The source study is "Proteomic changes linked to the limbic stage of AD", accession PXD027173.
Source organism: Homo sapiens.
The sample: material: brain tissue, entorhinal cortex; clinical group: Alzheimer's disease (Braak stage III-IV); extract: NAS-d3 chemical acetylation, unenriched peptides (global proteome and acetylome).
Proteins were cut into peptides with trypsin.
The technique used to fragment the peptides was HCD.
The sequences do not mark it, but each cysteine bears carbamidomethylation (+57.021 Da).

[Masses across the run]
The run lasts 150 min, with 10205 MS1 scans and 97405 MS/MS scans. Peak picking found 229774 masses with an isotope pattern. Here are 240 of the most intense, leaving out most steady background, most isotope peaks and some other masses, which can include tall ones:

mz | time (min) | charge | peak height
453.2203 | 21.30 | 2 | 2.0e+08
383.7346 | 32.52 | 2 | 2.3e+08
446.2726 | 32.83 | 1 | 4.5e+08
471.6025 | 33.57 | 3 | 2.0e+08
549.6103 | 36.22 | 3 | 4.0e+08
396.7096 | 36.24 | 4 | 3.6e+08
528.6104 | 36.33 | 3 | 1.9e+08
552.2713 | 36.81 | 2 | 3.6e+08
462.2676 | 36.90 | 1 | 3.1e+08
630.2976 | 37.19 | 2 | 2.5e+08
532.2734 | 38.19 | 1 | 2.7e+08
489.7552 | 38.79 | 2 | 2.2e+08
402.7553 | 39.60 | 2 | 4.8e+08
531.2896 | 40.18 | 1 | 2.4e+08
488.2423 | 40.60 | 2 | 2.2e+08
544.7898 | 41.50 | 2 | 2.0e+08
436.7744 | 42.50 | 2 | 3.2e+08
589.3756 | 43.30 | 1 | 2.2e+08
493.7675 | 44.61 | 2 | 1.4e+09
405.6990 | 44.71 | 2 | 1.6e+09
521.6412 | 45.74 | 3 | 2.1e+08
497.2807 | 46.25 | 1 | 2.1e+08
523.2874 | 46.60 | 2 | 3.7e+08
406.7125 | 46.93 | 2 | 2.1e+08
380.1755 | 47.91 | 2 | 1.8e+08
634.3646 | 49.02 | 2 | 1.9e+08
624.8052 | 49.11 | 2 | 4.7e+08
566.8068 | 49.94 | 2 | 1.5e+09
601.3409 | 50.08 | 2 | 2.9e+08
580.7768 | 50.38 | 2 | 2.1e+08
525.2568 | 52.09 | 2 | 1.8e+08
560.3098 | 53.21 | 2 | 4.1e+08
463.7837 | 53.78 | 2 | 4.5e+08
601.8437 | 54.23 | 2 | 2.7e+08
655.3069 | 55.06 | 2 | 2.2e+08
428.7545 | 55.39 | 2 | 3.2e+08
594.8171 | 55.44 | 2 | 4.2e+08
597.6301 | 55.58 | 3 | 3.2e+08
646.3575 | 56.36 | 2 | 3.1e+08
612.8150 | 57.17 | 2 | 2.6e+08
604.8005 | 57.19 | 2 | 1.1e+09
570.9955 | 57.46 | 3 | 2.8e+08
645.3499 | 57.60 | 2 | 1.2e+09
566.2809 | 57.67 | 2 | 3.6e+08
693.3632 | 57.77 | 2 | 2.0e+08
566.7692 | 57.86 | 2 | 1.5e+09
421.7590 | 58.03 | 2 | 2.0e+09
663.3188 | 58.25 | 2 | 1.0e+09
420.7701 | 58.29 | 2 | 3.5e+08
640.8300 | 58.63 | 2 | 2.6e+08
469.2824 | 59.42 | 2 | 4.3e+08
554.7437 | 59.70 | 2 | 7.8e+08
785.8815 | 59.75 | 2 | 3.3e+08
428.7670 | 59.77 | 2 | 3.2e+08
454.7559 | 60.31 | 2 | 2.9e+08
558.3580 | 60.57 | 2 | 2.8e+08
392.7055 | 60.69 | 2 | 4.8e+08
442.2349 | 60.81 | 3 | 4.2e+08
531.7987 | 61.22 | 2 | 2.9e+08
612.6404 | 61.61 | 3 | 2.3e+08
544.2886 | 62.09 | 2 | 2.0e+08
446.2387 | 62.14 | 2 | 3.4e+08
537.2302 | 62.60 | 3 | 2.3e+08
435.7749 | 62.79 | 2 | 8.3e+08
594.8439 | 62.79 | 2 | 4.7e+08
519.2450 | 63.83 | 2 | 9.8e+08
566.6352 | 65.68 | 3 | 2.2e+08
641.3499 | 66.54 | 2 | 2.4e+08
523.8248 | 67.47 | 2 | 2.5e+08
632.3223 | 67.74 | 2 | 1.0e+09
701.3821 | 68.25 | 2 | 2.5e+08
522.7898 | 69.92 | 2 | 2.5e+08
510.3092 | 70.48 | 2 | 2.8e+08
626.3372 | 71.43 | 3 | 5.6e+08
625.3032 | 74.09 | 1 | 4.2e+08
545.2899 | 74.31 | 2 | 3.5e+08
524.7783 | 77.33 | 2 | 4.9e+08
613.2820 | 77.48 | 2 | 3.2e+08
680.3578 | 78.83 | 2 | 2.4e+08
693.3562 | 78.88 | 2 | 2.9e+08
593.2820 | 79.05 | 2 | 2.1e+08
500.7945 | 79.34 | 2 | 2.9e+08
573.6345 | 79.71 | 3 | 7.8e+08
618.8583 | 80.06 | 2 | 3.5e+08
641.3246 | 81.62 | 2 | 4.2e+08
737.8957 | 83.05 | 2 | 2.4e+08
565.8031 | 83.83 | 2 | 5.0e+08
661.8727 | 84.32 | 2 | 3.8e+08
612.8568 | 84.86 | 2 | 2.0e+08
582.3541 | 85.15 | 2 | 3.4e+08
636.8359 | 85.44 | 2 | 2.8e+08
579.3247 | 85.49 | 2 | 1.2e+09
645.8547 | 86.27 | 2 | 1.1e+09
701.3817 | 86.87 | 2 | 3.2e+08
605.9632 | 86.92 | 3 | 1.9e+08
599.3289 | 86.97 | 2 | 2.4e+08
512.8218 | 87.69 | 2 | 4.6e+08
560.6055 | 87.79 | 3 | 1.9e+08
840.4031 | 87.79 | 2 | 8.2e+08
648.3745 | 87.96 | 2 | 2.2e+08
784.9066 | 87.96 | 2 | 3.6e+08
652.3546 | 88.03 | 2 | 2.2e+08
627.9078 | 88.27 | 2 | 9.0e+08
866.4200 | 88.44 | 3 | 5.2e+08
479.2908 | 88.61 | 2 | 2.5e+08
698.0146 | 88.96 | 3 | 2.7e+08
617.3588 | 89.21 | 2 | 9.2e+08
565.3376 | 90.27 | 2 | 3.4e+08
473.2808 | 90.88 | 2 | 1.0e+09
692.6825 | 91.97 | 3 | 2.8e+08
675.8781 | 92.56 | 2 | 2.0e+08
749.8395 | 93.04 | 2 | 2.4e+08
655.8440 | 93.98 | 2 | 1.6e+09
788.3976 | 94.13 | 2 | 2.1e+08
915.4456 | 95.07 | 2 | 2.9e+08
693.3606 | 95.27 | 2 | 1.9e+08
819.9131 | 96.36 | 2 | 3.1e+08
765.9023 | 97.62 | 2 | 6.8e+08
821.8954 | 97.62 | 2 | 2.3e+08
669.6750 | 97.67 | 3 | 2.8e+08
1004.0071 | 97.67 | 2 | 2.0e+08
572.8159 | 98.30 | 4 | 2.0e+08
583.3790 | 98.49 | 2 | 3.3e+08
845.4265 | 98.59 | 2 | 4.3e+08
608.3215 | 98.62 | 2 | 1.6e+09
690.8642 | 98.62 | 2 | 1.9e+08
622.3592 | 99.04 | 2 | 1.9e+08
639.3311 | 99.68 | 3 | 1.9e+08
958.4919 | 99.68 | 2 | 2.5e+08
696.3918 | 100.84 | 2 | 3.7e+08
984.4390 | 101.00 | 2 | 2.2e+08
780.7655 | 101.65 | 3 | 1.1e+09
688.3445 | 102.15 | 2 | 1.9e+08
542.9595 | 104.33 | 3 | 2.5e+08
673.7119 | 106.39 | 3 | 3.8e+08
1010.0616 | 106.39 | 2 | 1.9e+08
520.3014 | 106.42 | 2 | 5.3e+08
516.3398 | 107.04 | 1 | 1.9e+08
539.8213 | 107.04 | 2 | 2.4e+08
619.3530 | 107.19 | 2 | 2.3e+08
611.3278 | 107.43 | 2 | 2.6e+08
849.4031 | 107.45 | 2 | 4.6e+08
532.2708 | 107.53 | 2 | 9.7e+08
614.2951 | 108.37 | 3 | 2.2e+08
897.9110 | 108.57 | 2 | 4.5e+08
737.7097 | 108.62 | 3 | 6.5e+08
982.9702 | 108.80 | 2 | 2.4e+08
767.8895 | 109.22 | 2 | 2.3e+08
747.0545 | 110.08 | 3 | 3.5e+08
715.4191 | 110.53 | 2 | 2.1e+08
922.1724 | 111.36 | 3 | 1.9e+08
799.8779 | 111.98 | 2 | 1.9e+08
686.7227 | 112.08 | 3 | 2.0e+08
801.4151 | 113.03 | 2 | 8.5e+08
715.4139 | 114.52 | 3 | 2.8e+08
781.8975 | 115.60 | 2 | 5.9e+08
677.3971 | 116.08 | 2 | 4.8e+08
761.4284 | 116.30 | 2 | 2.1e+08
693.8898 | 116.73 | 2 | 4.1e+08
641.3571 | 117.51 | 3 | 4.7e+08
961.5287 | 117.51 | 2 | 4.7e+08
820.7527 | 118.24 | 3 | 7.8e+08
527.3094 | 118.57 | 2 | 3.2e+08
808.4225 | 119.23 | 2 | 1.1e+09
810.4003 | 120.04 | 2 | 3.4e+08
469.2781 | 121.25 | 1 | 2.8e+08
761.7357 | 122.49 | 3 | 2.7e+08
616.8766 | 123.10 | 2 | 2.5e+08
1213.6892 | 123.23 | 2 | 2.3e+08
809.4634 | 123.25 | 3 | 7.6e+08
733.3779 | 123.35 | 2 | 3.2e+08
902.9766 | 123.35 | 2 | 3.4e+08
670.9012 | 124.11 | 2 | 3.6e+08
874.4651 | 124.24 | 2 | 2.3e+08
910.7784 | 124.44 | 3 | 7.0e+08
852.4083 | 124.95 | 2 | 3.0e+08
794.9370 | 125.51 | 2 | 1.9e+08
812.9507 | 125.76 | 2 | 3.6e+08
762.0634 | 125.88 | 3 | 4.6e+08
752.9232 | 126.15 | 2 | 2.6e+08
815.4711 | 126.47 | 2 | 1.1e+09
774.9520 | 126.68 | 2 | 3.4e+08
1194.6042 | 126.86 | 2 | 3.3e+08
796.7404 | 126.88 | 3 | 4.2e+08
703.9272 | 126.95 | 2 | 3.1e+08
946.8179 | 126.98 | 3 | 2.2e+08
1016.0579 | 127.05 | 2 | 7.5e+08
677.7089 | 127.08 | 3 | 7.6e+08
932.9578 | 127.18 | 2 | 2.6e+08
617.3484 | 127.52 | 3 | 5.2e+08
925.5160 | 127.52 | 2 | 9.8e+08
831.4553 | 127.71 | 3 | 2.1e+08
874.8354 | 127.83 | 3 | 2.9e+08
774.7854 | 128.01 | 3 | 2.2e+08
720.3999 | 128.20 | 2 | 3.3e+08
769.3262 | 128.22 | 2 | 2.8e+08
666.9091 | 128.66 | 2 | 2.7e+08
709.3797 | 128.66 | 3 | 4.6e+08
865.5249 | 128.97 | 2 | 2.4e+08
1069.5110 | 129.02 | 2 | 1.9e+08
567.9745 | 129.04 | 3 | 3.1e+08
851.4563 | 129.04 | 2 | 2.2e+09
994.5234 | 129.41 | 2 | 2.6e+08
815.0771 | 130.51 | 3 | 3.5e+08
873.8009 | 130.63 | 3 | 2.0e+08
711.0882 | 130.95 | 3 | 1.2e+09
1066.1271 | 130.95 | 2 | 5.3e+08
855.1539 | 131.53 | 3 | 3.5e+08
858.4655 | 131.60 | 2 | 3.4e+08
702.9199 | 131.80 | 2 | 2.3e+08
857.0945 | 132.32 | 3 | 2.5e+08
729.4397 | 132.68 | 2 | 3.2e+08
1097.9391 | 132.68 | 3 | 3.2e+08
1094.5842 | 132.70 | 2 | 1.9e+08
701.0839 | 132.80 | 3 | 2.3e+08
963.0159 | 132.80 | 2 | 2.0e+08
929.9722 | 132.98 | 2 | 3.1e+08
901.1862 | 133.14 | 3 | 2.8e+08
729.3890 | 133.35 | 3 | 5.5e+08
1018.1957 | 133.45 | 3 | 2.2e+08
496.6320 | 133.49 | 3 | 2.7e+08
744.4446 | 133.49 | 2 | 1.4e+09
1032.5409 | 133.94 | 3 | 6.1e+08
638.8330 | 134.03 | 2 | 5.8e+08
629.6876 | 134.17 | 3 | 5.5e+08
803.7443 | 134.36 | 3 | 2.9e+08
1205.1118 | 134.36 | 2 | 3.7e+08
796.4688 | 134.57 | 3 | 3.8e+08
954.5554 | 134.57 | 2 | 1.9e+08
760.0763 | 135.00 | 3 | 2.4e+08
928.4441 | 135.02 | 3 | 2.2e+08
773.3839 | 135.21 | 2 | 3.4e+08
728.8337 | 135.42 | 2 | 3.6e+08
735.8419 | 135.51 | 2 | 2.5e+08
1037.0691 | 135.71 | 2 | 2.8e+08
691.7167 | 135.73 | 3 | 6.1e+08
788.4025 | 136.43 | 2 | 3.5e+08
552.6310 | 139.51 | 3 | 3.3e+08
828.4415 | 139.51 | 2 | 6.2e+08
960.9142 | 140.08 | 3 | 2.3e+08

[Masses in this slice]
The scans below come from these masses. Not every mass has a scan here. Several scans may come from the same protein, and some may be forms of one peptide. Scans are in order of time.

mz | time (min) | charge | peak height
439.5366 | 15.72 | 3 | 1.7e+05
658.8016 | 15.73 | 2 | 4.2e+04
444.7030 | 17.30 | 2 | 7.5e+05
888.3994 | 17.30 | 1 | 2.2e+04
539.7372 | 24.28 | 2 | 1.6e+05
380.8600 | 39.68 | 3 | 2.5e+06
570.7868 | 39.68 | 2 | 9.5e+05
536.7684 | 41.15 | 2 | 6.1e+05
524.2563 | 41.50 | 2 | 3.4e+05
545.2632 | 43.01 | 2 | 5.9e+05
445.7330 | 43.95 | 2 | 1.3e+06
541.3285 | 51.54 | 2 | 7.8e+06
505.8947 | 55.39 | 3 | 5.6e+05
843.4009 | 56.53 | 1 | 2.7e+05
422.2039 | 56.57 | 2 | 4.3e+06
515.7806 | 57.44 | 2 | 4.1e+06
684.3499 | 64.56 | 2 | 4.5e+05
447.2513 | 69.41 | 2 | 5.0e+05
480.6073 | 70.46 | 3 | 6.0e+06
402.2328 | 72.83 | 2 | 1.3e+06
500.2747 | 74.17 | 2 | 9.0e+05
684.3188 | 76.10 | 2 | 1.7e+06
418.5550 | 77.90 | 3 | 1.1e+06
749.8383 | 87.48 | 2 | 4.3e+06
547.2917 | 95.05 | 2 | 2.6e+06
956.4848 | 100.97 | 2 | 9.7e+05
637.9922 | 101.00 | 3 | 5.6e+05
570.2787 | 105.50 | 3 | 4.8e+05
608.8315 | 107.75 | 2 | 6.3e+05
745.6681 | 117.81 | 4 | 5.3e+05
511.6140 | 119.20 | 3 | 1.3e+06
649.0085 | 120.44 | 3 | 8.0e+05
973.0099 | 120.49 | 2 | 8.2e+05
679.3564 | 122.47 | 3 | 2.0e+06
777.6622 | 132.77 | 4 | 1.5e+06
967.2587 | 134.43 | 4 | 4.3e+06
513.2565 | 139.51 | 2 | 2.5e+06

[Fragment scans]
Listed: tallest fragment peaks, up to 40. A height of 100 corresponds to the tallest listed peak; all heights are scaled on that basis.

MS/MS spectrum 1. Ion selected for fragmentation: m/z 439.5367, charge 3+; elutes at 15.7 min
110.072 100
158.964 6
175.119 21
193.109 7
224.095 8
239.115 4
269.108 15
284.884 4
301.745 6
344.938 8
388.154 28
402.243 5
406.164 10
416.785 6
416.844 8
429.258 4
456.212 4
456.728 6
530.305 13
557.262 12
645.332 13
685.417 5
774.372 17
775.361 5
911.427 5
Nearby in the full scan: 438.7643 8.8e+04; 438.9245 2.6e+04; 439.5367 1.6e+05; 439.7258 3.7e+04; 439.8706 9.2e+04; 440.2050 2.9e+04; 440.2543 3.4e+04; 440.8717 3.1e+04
Rank 1: HMHHEDQQVR - 99%
Source protein: V-type proton ATPase subunit H (ATP6V1H, Q9UI12)
Peak annotations: 175.119 y1; 402.243 y3; 530.305 y4; 645.332 y5; 774.372 y6; 911.427 y7; 456.212 y7 2+; 269.108 b2; 406.164 b3; 388.154 b3-H2O; 110.072 H immonium

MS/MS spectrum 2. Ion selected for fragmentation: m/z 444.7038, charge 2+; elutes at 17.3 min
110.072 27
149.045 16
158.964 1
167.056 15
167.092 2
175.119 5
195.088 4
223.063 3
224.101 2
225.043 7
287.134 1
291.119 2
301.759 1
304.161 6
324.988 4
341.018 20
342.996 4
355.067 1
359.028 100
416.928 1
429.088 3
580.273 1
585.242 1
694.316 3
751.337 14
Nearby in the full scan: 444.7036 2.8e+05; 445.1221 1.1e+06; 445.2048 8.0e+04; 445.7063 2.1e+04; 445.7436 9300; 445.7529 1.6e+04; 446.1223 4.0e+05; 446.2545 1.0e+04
Rank 1: HGNFEER - 99%
Source protein: Liprin-alpha-3 (PPFIA3, O75145)
Peak annotations: 175.119 y1; 304.161 y2; 580.273 y4; 694.316 y5; 751.337 y6; 195.088 b2; 585.242 b5; 287.134 y2-NH3; 291.119 b3-H2O; 167.092 a2; 110.072 H immonium

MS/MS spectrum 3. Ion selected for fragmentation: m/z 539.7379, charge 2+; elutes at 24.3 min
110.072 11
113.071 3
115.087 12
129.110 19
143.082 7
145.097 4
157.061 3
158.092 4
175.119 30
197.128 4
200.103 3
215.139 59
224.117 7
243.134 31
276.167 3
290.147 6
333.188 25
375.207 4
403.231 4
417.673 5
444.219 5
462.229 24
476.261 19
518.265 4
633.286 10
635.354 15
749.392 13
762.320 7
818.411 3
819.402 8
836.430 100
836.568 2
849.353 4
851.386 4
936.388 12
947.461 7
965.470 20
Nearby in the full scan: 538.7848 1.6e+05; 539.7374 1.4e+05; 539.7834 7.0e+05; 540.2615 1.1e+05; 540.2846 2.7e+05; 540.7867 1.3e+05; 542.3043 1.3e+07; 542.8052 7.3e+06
Rank 1: AASSEDDIDR - 99%
Source protein: Phosphatase and actin regulator 1 (PHACTR1, Q9C0D0)
Peak annotations: 175.119 y1; 290.147 y2; 403.231 y3; 518.265 y4; 633.286 y5; 762.320 y6; 849.353 y7; 936.388 y8; 143.082 b2; 158.092 y1-NH3; 115.087 a2

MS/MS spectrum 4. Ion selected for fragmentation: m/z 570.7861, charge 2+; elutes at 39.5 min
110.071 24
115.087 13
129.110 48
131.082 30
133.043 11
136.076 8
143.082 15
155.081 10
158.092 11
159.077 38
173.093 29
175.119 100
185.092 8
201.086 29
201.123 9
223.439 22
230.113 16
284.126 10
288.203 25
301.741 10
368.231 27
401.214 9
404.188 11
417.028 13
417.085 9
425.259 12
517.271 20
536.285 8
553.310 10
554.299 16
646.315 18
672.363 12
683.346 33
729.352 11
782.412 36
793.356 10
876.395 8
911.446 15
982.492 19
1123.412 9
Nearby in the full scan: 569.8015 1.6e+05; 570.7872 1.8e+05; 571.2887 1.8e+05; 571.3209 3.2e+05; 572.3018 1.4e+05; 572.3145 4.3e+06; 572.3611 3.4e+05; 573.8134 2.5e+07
Rank 1: SAAEVEEHLR - 99%
Source protein: Ketimine reductase mu-crystallin (CRYM, Q14894)
Peak annotations: 175.119 y1; 288.203 y2; 425.259 y3; 554.299 y4; 683.346 y5; 782.412 y6; 911.446 y7; 982.492 y8; 159.077 b2; 230.113 b3; 158.092 y1-NH3; 536.285 y4-H2O; 131.082 a2; 115.087 internal AA-CO; 143.082 internal AA; 173.093 internal AE-CO; 201.086 internal AE; 110.071 H immonium

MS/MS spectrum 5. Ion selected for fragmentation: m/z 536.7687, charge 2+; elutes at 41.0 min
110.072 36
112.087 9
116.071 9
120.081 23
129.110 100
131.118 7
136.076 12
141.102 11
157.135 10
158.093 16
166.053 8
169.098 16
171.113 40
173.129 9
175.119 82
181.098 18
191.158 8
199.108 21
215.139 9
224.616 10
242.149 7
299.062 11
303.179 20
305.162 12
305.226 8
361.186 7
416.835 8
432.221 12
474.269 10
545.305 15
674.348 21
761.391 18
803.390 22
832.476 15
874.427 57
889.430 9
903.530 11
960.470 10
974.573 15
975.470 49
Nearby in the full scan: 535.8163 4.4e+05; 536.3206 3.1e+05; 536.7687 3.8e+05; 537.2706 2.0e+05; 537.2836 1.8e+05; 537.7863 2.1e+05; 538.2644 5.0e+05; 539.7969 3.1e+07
Rank 1: PTAEELEQR - 99%
Source protein: Phosphatase and actin regulator 1 (PHACTR1, Q9C0D0)
Peak annotations: 175.119 y1; 303.179 y2; 432.221 y3; 545.305 y4; 674.348 y5; 803.390 y6; 874.427 y7; 975.470 y8; 199.108 b2; 158.093 y1-NH3; 181.098 b2-H2O; 171.113 a2; 242.149 a3; 112.087 R-NH3 immonium

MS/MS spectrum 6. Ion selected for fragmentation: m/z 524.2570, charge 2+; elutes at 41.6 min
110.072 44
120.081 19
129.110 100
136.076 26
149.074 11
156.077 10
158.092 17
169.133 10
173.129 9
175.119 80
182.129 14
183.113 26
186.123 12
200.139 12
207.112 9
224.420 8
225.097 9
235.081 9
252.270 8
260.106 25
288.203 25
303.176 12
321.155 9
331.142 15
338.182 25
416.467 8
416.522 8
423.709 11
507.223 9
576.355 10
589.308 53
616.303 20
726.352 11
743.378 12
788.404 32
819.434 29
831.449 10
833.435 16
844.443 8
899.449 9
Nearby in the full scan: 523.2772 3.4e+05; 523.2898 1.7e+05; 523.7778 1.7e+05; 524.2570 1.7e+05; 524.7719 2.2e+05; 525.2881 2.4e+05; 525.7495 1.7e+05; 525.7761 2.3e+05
Rank 1: MQAQPPGYR - 99%
Source protein: Lysosomal acid phosphatase (ACP2, P11117)
Peak annotations: 175.119 y1; 338.182 y2; 589.308 y5; 788.404 y7; 260.106 b2; 331.142 b3; 158.092 y1-NH3; 321.155 y2-NH3; 136.076 Y immonium

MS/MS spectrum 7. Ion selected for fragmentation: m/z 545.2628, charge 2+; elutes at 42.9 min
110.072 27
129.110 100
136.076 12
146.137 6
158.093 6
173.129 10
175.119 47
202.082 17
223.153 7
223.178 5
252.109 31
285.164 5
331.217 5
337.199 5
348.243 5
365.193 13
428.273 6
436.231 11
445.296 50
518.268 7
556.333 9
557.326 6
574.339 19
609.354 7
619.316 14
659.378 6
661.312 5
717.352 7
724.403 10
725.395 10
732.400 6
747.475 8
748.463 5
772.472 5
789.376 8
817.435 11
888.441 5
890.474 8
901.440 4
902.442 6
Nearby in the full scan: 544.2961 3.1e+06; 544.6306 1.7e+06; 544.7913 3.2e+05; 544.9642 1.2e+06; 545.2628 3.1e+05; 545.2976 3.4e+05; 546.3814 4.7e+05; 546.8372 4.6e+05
Rank 1: SNVQEELDR - 99%
Source protein: Cytoplasmic dynein 1 light intermediate chain 2 (DYNC1LI2, O43237)
Peak annotations: 175.119 y1; 661.312 y5; 789.376 y6; 888.441 y7; 202.082 b2; 158.093 y1-NH3

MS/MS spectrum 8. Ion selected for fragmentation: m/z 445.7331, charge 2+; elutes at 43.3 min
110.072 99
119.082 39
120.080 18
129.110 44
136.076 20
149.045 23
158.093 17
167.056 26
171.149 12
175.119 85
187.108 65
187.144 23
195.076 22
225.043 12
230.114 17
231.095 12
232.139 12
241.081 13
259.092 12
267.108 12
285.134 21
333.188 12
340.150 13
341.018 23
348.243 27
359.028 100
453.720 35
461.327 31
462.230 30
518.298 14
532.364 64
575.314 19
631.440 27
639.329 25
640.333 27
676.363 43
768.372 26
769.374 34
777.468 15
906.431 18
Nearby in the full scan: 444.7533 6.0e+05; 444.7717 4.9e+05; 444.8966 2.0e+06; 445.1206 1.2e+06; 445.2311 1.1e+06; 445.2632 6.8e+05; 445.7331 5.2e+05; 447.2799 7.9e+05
Rank 1: DVTLEASR - 99%
Source protein: Serine/threonine-protein phosphatase 2A 55 kDa regulatory subunit B beta isoform (PPP2R2B, Q00005) (or a close relative)
Peak annotations: 175.119 y1; 333.188 y3; 462.230 y4; 575.314 y5; 676.363 y6; 158.093 y1-NH3; 187.108 a2

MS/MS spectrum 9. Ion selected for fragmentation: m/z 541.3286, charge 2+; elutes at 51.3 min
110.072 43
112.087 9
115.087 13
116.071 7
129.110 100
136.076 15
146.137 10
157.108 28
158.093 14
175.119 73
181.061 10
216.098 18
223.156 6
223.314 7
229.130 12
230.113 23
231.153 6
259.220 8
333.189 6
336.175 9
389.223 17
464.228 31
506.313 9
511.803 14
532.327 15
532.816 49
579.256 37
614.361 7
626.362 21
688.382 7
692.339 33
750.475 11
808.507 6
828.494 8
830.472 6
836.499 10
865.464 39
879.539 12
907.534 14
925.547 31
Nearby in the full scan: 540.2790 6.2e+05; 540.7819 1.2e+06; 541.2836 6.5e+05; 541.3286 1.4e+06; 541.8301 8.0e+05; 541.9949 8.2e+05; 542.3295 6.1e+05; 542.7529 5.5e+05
Rank 1: RPTLSAPLAR - 99%
Source protein: Dynamin-3 (DNM3, Q9UQ16)
Peak annotations: 175.119 y1; 614.361 y6; 828.494 y8; 925.547 y9; 626.362 b6; 836.499 b8; 907.534 b9; 157.108 y1-H2O; 158.093 y1-NH3; 229.130 y2-NH3; 808.507 a8; 879.539 a9; 532.327 p-H2O 2+; 532.816 p-NH3 2+; 112.087 R-NH3 immonium

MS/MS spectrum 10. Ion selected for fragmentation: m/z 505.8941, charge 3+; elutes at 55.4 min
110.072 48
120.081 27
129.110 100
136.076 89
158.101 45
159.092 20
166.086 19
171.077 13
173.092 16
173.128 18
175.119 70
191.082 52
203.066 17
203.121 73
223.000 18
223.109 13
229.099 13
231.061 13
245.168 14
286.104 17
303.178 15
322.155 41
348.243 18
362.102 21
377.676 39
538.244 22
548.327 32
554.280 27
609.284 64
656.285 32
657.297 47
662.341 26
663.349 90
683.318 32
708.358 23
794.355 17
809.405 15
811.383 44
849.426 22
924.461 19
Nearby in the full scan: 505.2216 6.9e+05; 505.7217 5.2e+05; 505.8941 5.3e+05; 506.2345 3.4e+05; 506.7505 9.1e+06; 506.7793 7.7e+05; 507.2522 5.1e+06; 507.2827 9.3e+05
Rank 1: MVDDMLQENHQR - 99%
Source protein: V-type proton ATPase subunit H (ATP6V1H, Q9UI12)
Peak annotations: 175.119 y1; 303.178 y2; 554.280 y4; 683.318 y5; 811.383 y6; 924.461 y7; 794.355 y6-NH3; 203.121 a2; 362.102 internal DDM; 110.072 H immonium

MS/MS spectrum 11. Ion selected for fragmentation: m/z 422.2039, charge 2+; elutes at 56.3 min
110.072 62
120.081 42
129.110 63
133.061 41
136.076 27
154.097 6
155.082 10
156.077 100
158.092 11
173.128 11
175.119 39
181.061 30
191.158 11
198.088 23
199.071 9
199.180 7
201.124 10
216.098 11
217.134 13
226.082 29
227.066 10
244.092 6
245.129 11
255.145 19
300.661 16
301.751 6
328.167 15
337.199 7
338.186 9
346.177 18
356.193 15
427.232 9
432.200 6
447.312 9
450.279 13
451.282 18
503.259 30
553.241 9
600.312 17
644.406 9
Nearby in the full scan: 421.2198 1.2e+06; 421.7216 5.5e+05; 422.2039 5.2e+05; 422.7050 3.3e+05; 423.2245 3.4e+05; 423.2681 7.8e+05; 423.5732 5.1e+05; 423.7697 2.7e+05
Rank 1: QDPFTVH - 99%
Source protein: V-type proton ATPase subunit H (ATP6V1H, Q9UI12)
Peak annotations: 156.077 y1; 255.145 y2; 356.193 y3; 503.259 y4; 600.312 y5; 300.661 y5 2+; 244.092 b2; 338.186 y3-H2O; 226.082 b2-H2O; 227.066 b2-NH3; 216.098 a2; 173.128 internal TV-CO; 201.124 internal TV; 217.134 internal PF-CO; 245.129 internal PF; 328.167 internal PFT-H2O; 346.177 internal PFT; 110.072 H immonium; 120.081 F immonium

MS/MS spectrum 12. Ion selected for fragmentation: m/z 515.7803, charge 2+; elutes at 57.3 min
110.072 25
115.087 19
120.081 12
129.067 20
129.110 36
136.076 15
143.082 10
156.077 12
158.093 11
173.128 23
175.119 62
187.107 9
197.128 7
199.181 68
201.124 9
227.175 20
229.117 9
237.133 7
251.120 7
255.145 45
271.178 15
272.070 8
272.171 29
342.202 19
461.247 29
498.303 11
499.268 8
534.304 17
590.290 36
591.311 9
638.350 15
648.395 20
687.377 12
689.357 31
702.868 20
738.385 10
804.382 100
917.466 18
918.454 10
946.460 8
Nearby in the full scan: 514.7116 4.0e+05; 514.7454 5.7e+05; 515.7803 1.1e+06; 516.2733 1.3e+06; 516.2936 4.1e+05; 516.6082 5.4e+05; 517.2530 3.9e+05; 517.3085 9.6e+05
Rank 1: LLDVESAQR - 99%
Source protein: Phosphatase and actin regulator 1 (PHACTR1, Q9C0D0)
Peak annotations: 175.119 y1; 461.247 y4; 590.290 y5; 689.357 y6; 804.382 y7; 917.466 y8; 227.175 b2; 342.202 b3; 158.093 y1-NH3; 199.181 a2; 201.124 internal LD-CO; 229.117 internal LD

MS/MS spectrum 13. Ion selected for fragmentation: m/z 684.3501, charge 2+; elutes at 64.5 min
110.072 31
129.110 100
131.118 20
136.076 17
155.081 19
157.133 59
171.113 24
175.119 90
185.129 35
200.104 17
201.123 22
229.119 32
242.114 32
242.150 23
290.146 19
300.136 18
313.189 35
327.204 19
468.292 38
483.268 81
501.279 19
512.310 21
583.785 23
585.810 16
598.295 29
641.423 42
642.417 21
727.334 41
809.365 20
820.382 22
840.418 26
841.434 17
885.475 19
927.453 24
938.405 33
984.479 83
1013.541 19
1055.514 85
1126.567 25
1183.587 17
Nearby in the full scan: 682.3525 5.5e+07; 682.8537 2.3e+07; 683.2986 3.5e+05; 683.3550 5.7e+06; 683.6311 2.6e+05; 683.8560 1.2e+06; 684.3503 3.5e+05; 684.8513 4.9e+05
Rank 1: ALQAGSLEDGGPPR - 99%
Source protein: Liprin-alpha-3 (PPFIA3, O75145)
Peak annotations: 175.119 y1; 483.268 y5; 598.295 y6; 727.334 y7; 840.418 y8; 927.453 y9; 984.479 y10; 1055.514 y11; 1183.587 y12; 185.129 b2; 313.189 b3; 583.785 y12-NH3 2+; 157.133 a2; 155.081 internal GP; 200.104 internal QA; 201.123 internal SL; 242.150 internal LQ

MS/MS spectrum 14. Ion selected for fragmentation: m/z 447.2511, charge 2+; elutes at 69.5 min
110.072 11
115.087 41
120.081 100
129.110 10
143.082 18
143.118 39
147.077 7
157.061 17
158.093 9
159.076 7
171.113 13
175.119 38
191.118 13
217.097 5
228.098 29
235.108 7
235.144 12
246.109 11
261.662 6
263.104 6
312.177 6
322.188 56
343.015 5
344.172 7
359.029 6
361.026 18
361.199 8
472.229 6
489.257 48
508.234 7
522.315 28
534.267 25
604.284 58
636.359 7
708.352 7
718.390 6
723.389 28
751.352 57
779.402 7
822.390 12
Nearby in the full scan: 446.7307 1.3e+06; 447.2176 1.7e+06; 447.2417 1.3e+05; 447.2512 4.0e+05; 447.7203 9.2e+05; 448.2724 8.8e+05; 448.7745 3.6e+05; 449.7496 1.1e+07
Rank 1: GISNPLHR - 99%
Source protein: Liprin-alpha-3 (PPFIA3, O75145) (or a close relative)
Peak annotations: 175.119 y1; 312.177 y2; 522.315 y4; 261.662 y4 2+; 636.359 y5; 723.389 y6; 171.113 b2; 158.093 y1-NH3; 143.118 a2; 110.072 H immonium

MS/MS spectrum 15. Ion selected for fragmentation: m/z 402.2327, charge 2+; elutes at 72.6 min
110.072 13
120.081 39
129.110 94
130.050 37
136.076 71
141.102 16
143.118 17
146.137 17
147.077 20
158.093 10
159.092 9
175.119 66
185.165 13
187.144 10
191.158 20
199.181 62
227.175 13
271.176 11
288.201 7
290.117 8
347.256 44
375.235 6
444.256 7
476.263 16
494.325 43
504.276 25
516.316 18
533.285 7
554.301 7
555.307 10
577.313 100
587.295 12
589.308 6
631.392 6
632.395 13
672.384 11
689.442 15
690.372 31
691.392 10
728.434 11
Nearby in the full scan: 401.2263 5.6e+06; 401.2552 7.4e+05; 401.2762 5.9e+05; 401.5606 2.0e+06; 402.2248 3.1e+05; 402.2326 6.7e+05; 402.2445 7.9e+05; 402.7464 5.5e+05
Rank 1: unidentified

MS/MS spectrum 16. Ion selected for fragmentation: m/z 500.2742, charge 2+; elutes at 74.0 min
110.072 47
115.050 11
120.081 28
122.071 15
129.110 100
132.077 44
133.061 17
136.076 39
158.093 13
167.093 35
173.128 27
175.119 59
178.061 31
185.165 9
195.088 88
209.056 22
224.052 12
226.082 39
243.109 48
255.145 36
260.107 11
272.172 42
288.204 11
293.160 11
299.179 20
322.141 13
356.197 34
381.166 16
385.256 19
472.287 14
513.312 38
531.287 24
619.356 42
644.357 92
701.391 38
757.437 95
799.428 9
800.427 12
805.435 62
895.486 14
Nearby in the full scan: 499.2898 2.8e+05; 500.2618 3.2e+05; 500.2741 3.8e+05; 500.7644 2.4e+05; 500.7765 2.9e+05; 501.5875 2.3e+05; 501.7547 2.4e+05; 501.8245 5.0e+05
Rank 1: NQLMQLPR - 99%
Source protein: E3 ubiquitin-protein ligase LRSAM1 (LRSAM1, Q6UWE0)
Peak annotations: 175.119 y1; 272.172 y2; 385.256 y3; 513.312 y4; 644.357 y5; 757.437 y6; 243.109 b2; 356.197 b3; 158.093 y1-NH3; 255.145 y2-NH3; 226.082 b2-NH3
Probable second peptide in the scan: GHWFLSPR [z=2] - 195.088 b2; 381.166 b3; 472.287 y4; 619.356 y5; 805.435 y6

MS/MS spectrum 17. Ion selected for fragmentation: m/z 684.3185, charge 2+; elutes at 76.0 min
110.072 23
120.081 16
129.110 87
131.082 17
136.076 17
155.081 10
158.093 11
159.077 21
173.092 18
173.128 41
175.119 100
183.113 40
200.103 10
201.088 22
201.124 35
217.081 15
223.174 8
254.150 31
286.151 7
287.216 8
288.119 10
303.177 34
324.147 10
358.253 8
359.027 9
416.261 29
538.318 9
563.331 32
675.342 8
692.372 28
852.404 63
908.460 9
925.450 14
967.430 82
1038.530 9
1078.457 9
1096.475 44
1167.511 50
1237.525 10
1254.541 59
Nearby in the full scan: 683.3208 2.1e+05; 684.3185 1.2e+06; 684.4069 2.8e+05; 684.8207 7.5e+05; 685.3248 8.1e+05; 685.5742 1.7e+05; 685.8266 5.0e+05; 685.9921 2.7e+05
Rank 1: ISAEDCEFIQR - 99%
Source protein: V-type proton ATPase subunit H (ATP6V1H, Q9UI12)
Peak annotations: 175.119 y1; 303.177 y2; 416.261 y3; 563.331 y4; 692.372 y5; 852.404 y6; 967.430 y7; 1096.475 y8; 1167.511 y9; 1254.541 y10; 201.124 b2; 158.093 y1-NH3; 286.151 y2-NH3; 675.342 y5-NH3; 1078.457 y8-H2O; 1237.525 y10-NH3; 183.113 b2-H2O; 254.150 b3-H2O; 173.128 a2; 131.082 internal SA-CO; 159.077 internal SA; 173.092 internal AE-CO; 201.088 internal AE; 288.119 internal SAE; 120.081 F immonium

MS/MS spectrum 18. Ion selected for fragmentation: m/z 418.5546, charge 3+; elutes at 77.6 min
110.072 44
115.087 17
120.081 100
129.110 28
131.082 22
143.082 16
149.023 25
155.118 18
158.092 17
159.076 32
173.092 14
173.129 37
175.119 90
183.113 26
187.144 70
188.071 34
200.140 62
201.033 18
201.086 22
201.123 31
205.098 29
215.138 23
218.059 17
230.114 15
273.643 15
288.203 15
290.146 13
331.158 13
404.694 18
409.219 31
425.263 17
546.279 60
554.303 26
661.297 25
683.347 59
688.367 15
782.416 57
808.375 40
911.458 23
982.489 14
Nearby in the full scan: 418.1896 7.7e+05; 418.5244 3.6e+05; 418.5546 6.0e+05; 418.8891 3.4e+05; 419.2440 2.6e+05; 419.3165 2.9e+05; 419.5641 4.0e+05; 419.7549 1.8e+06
Relative to scan 4, this peptide measures about 113.08 Da heavier. Shared peaks include that scan's y1, y2, y3, y4, y5, y6, y7 and y8.
Rank 1: LSAAEVEEHLR - 99%
Source protein: Ketimine reductase mu-crystallin (CRYM, Q14894)
Peak annotations: 175.119 y1; 288.203 y2; 425.263 y3; 554.303 y4; 683.347 y5; 782.416 y6; 911.458 y7; 982.489 y8; 201.123 b2; 158.092 y1-NH3; 183.113 b2-H2O; 173.129 a2; 230.114 internal SAA; 110.072 H immonium

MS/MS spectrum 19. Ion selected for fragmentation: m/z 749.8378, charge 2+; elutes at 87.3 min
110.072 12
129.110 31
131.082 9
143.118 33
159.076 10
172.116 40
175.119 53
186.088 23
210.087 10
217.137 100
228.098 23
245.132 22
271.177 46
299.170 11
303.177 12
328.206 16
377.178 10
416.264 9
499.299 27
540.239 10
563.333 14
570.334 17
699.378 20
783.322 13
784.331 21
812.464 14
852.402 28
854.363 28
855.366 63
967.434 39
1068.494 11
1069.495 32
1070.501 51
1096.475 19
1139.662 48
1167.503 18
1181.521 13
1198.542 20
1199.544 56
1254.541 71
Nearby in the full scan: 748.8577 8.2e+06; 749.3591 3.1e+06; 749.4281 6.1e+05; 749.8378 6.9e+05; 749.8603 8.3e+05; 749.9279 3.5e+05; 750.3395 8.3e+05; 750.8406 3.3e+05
Compared with scan 17, the neutral mass is about 131.04 Da heavier. The peaks in common include that scan's y2, y3, y4, y6, y7, y8, y9 and y10.
Rank 1: MISAEDCEFIQR - 99%
Source protein: V-type proton ATPase subunit H (ATP6V1H, Q9UI12)
Peak annotations: 175.119 y1; 303.177 y2; 416.264 y3; 563.333 y4; 852.402 y6; 967.434 y7; 1096.475 y8; 1167.503 y9; 1254.541 y10; 245.132 b2; 217.137 a2

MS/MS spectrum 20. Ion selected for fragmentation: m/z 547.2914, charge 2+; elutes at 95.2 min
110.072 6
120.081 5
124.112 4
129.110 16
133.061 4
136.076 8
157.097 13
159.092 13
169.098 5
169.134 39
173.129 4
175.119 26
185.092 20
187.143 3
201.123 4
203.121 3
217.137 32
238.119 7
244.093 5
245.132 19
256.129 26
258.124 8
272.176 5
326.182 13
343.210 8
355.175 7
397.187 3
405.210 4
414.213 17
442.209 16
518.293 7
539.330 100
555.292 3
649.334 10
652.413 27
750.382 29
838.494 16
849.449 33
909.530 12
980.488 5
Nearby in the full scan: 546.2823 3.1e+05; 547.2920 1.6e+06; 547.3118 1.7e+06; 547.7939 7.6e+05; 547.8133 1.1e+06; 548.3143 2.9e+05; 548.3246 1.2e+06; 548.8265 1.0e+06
Rank 1: LMVTMLTER - 99%
Source protein: Liprin-alpha-3 (PPFIA3, O75145)
Peak annotations: 175.119 y1; 405.210 y3; 518.293 y4; 649.334 y5; 750.382 y6; 849.449 y7; 980.488 y8; 245.132 b2; 217.137 a2
Probable second peptide in the scan: SPAWIPVPAR [z=2] - 185.092 b2; 256.129 b3; 343.210 y3; 442.209 b4; 539.330 y5; 555.292 b5; 652.413 y6; 838.494 y7; 909.530 y8

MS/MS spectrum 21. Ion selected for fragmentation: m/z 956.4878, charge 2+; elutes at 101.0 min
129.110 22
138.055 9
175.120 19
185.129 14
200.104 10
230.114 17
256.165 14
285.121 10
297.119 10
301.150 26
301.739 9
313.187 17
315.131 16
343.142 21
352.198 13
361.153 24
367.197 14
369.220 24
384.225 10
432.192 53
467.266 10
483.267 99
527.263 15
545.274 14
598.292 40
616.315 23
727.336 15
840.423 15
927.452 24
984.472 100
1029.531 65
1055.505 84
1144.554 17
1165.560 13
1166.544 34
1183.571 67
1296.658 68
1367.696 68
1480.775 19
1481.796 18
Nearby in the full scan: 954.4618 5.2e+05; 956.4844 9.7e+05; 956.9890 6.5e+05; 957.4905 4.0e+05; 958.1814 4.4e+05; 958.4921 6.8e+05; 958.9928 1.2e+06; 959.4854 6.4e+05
Compared with scan 13, this peptide measures about 544.28 Da heavier. The peaks in common include scan 13's y5, y6, y7, y8, y9, y10, y11 and y12.
Rank 1: MTQALALQAGSLEDGGPPR - 99%
Source protein: Liprin-alpha-3 (PPFIA3, O75145)
Peak annotations: 175.120 y1; 369.220 y3; 483.267 y5; 598.292 y6; 727.336 y7; 840.423 y8; 927.452 y9; 984.472 y10; 1055.505 y11; 1183.571 y12; 1296.658 y13; 1367.696 y14; 1480.775 y15; 361.153 b3; 432.192 b4; 545.274 b5; 616.315 b6; 352.198 y3-NH3; 1165.560 y12-H2O; 1166.544 y12-NH3; 343.142 b3-H2O; 527.263 b5-H2O; 185.129 internal AL; 200.104 internal QA; 230.114 internal TQ; 256.165 internal ALA; 301.150 internal TQA; 313.187 internal QAL; 384.225 internal QALA

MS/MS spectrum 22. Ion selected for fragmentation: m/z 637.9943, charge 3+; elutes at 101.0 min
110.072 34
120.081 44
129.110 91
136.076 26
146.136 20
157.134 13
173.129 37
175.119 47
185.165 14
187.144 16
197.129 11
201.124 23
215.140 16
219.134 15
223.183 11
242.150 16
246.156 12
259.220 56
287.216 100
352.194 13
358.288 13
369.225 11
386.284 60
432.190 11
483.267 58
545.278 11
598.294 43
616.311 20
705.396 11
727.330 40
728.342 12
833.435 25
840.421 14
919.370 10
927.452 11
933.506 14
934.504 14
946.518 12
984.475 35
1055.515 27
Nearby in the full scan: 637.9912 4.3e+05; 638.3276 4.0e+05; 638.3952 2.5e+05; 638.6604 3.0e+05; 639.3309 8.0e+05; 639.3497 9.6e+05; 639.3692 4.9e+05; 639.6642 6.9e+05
The same neutral mass as scan 21, at another charge and at about the same time. Recurring here: that scan's y3, y5, y6, y7, y8, y9, y10 and y11.
Rank 1: MTQALALQAGSLEDGGPPR - 99%
Source protein: Liprin-alpha-3 (PPFIA3, O75145)
Peak annotations: 175.119 y1; 369.225 y3; 483.267 y5; 598.294 y6; 727.330 y7; 840.421 y8; 927.452 y9; 984.475 y10; 1055.515 y11; 432.190 b4; 545.278 b5; 616.311 b6; 352.194 y3-NH3

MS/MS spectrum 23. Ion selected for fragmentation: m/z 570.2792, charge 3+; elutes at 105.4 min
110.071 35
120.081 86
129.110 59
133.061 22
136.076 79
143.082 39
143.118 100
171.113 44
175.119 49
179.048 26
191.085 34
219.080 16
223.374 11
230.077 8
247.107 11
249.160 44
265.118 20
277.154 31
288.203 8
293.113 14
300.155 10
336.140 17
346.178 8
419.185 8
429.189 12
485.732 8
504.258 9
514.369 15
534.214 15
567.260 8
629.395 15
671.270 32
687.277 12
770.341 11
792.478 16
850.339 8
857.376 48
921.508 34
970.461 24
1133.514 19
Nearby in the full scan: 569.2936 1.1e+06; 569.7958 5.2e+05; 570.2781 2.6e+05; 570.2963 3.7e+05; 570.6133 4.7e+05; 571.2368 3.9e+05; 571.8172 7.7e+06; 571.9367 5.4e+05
Rank 1: GLEYLYLSVHDEDR - 99%
Source protein: Cytoplasmic dynein 1 light intermediate chain 2 (DYNC1LI2, O43237)
Peak annotations: 175.119 y1; 419.185 y3; 534.214 y4; 671.270 y5; 336.140 y5 2+; 770.341 y6; 857.376 y7; 429.189 y7 2+; 970.461 y8; 485.732 y8 2+; 1133.514 y9; 567.260 y9 2+; 171.113 b2; 300.155 b3; 143.118 a2; 249.160 internal YL-CO; 265.118 internal EY-CO; 277.154 internal YL; 293.113 internal EY; 110.071 H immonium; 136.076 Y immonium

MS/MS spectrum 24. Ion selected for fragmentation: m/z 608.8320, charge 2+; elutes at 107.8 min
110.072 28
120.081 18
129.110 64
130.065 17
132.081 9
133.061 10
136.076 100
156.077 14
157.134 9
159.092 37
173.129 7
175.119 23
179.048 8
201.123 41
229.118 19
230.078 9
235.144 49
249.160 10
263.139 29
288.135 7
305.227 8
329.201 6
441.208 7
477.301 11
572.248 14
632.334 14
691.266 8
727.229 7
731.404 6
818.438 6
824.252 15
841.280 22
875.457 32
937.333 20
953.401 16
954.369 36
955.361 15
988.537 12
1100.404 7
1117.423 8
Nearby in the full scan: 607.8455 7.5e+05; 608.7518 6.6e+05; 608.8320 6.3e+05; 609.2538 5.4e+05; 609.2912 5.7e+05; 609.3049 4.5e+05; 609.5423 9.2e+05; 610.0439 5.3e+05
Rank 1: DILGSVSEQIR - 99%
Source protein: Calcium/calmodulin-dependent protein kinase type 1B (PNCK, Q6P2M8)
Peak annotations: 175.119 y1; 632.334 y5; 731.404 y6; 818.438 y7; 875.457 y8; 988.537 y9; 229.118 b2; 201.123 a2

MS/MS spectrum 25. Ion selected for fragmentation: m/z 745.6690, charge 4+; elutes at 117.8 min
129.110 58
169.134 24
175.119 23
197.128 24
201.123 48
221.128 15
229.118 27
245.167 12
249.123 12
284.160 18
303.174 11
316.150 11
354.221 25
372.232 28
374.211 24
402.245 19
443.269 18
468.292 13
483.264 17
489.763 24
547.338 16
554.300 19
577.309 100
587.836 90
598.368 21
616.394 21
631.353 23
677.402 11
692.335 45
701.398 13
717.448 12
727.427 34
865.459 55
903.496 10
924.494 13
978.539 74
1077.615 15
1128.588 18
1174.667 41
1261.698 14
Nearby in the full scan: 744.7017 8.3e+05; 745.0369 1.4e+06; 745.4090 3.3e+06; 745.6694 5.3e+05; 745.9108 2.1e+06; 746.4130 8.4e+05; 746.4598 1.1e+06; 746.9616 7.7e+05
Rank 1: no reliable match

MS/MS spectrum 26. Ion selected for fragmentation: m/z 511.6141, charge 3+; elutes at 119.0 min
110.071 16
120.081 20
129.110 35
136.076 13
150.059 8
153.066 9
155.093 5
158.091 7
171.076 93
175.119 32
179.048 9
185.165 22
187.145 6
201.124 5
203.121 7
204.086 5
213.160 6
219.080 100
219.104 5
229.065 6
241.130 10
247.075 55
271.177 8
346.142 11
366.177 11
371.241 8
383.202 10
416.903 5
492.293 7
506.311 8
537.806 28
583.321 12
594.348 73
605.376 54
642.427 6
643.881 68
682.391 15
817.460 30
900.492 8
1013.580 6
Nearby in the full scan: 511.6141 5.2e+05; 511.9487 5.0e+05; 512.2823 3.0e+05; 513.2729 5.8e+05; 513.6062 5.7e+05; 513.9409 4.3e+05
Rank 1: DMVITRPDIGFLR - 99%
Source protein: Clavesin-2 (CLVS2, Q5SYC1)
Peak annotations: 175.119 y1; 492.293 y4; 605.376 y5; 817.460 y7; 537.806 y9 2+; 594.348 y10 2+; 643.881 y11 2+; 247.075 b2; 346.142 b3; 158.091 y1-NH3; 271.177 y2-NH3; 229.065 b2-H2O; 219.080 a2; 185.165 internal VI-CO; 213.160 internal VI; 371.241 internal ITR; 120.081 F immonium

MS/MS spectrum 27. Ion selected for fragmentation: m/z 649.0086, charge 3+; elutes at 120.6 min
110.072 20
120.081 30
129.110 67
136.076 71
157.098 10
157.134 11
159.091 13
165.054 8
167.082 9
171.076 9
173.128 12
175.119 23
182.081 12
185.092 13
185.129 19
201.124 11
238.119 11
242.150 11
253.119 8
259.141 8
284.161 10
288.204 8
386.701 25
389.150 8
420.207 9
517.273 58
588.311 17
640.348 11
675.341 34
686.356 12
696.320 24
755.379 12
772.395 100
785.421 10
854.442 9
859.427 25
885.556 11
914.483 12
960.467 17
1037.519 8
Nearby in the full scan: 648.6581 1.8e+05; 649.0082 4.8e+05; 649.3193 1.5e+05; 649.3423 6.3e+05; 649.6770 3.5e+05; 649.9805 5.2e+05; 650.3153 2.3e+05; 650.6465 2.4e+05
Rank 1: LAIQEMVSLTSPSAPASSR - 99%
Source protein: Liprin-alpha-3 (PPFIA3, O75145)
Peak annotations: 175.119 y1; 517.273 y5; 259.141 y5 2+; 588.311 y6; 675.341 y7; 772.395 y8; 386.701 y8 2+; 859.427 y9; 960.467 y10; 185.129 b2; 686.356 b6; 785.421 b7; 854.442 b8-H2O; 157.134 a2; 157.098 internal SP-CO; 167.082 internal SP-H2O; 173.128 internal SL-CO; 185.092 internal SP; 201.124 internal SL; 242.150 internal IQ; 389.150 internal QEM

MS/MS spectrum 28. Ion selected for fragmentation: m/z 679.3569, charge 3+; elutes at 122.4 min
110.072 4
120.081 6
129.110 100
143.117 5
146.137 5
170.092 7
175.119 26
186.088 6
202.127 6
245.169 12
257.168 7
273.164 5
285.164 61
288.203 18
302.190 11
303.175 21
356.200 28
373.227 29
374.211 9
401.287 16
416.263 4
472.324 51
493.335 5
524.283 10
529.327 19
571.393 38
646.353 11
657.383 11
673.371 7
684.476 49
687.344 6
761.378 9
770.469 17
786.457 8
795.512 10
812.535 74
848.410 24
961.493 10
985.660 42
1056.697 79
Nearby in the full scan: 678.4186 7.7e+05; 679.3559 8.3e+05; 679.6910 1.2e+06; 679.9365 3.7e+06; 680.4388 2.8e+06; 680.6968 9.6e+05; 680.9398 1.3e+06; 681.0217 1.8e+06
Rank 1: ANVKSGAIM[+15.9949]ANLSDTEIQR as its M+2 isotope - 85% or none of these - 15%
Source protein: Liprin-alpha-3 (PPFIA3, O75145)
Peak annotations: 175.119 y1; 303.175 y2; 416.263 y3; 646.353 y5; 761.378 y6; 848.410 y7; 961.493 y8; 186.088 b2

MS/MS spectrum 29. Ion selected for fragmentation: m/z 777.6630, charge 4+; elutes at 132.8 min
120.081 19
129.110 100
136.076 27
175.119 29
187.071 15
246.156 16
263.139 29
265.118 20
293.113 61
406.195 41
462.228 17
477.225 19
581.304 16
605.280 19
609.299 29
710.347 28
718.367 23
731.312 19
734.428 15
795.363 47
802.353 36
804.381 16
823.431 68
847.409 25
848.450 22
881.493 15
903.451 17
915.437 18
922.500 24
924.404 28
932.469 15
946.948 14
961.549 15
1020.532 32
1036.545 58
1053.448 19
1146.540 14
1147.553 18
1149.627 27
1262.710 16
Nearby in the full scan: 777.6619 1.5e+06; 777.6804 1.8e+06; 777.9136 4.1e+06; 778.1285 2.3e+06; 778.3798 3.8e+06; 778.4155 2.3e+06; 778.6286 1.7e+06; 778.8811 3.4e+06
Rank 1: none found
A peptide near this m/z would explain some peaks: AFVHWYVGEGMEEGEFSEAR [z=3] - 175.119 y1; 246.156 y2; 462.228 y4; 609.299 y5; 795.363 y7; 804.381 b6; 903.451 b7; 924.404 y8; 1053.448 y9; 1146.540 b10

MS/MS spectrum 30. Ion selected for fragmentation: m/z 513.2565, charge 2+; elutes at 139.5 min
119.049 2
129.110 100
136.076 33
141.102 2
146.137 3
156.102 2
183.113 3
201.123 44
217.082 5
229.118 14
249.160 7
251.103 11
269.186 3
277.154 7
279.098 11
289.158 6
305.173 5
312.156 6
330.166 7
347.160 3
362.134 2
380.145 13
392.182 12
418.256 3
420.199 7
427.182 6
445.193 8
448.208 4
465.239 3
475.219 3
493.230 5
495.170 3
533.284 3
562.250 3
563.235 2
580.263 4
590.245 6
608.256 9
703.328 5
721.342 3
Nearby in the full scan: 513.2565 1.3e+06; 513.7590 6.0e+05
Rank 1: unknown

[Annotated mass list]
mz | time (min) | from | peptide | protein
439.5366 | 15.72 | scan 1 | HMHHEDQQVR | ATP6V1H
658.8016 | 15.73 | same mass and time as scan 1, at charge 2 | HMHHEDQQVR | ATP6V1H
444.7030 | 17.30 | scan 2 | HGNFEER | PPFIA3
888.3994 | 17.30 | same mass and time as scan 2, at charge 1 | HGNFEER | PPFIA3
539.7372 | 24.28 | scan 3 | AASSEDDIDR | PHACTR1
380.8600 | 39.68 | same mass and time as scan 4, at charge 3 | SAAEVEEHLR | CRYM
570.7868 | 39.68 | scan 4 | SAAEVEEHLR | CRYM
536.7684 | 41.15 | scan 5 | PTAEELEQR | PHACTR1
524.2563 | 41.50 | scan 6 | MQAQPPGYR | ACP2
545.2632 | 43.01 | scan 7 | SNVQEELDR | DYNC1LI2
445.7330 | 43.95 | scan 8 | DVTLEASR | PPP2R2B (or a close relative)
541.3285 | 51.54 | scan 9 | RPTLSAPLAR | DNM3
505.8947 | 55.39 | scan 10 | MVDDMLQENHQR | ATP6V1H
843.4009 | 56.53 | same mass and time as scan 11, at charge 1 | QDPFTVH | ATP6V1H
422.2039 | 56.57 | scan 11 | QDPFTVH | ATP6V1H
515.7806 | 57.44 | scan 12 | LLDVESAQR | PHACTR1
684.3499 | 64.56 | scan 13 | ALQAGSLEDGGPPR | PPFIA3
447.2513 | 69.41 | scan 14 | GISNPLHR | PPFIA3 (or a close relative)
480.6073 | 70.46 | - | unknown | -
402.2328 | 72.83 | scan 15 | unknown | -
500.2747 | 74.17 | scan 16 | NQLMQLPR | LRSAM1
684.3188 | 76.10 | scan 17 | ISAEDCEFIQR | ATP6V1H
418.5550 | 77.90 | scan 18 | LSAAEVEEHLR | CRYM
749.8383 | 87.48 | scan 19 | MISAEDCEFIQR | ATP6V1H
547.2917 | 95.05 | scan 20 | LMVTMLTER | PPFIA3
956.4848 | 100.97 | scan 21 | MTQALALQAGSLEDGGPPR | PPFIA3
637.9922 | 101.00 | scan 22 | MTQALALQAGSLEDGGPPR | PPFIA3
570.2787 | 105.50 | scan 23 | GLEYLYLSVHDEDR | DYNC1LI2
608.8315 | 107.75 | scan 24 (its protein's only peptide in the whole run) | DILGSVSEQIR | PNCK (rests on one peptide)
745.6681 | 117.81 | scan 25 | unknown | -
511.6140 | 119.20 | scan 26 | DMVITRPDIGFLR | CLVS2
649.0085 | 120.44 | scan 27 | LAIQEMVSLTSPSAPASSR | PPFIA3
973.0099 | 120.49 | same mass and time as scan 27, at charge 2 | LAIQEMVSLTSPSAPASSR | PPFIA3
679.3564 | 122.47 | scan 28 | ANVKSGAIM[+15.9949]ANLSDTEIQR as its M+2 isotope | PPFIA3
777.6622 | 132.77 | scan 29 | unknown | -
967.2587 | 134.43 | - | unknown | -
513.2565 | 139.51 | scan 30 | unknown | -

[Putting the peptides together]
- Scans 1, 10, 11, 17 and 19: 5 peptides of V-type proton ATPase subunit H (ATP6V1H, Q9UI12). These scans cover residues 41-52, 96-107, 133-139 and 440-449 of its 483 residues.
- Scans 2, 13, 14, 20, 21, 22, 27 and 28: 7 peptides of Liprin-alpha-3 (PPFIA3, O75145). These scans cover residues 31-39, 392-398, 727-745, 863-881, 884-891 and 896-914 of its 1194 residues. 1 of the peptides could also come from a close relative.
- Scans 3, 5 and 12: 3 peptides of Phosphatase and actin regulator 1 (PHACTR1, Q9C0D0). These scans cover residues 18-26, 48-57 and 470-478 of its 580 residues.
- Scans 4 and 18: 2 peptides of Ketimine reductase mu-crystallin (CRYM, Q14894). These scans cover residues 8-18 of its 314 residues.
- Scans 7 and 23: 2 peptides of Cytoplasmic dynein 1 light intermediate chain 2 (DYNC1LI2, O43237). These scans cover residues 85-98 and 466-474 of its 492 residues.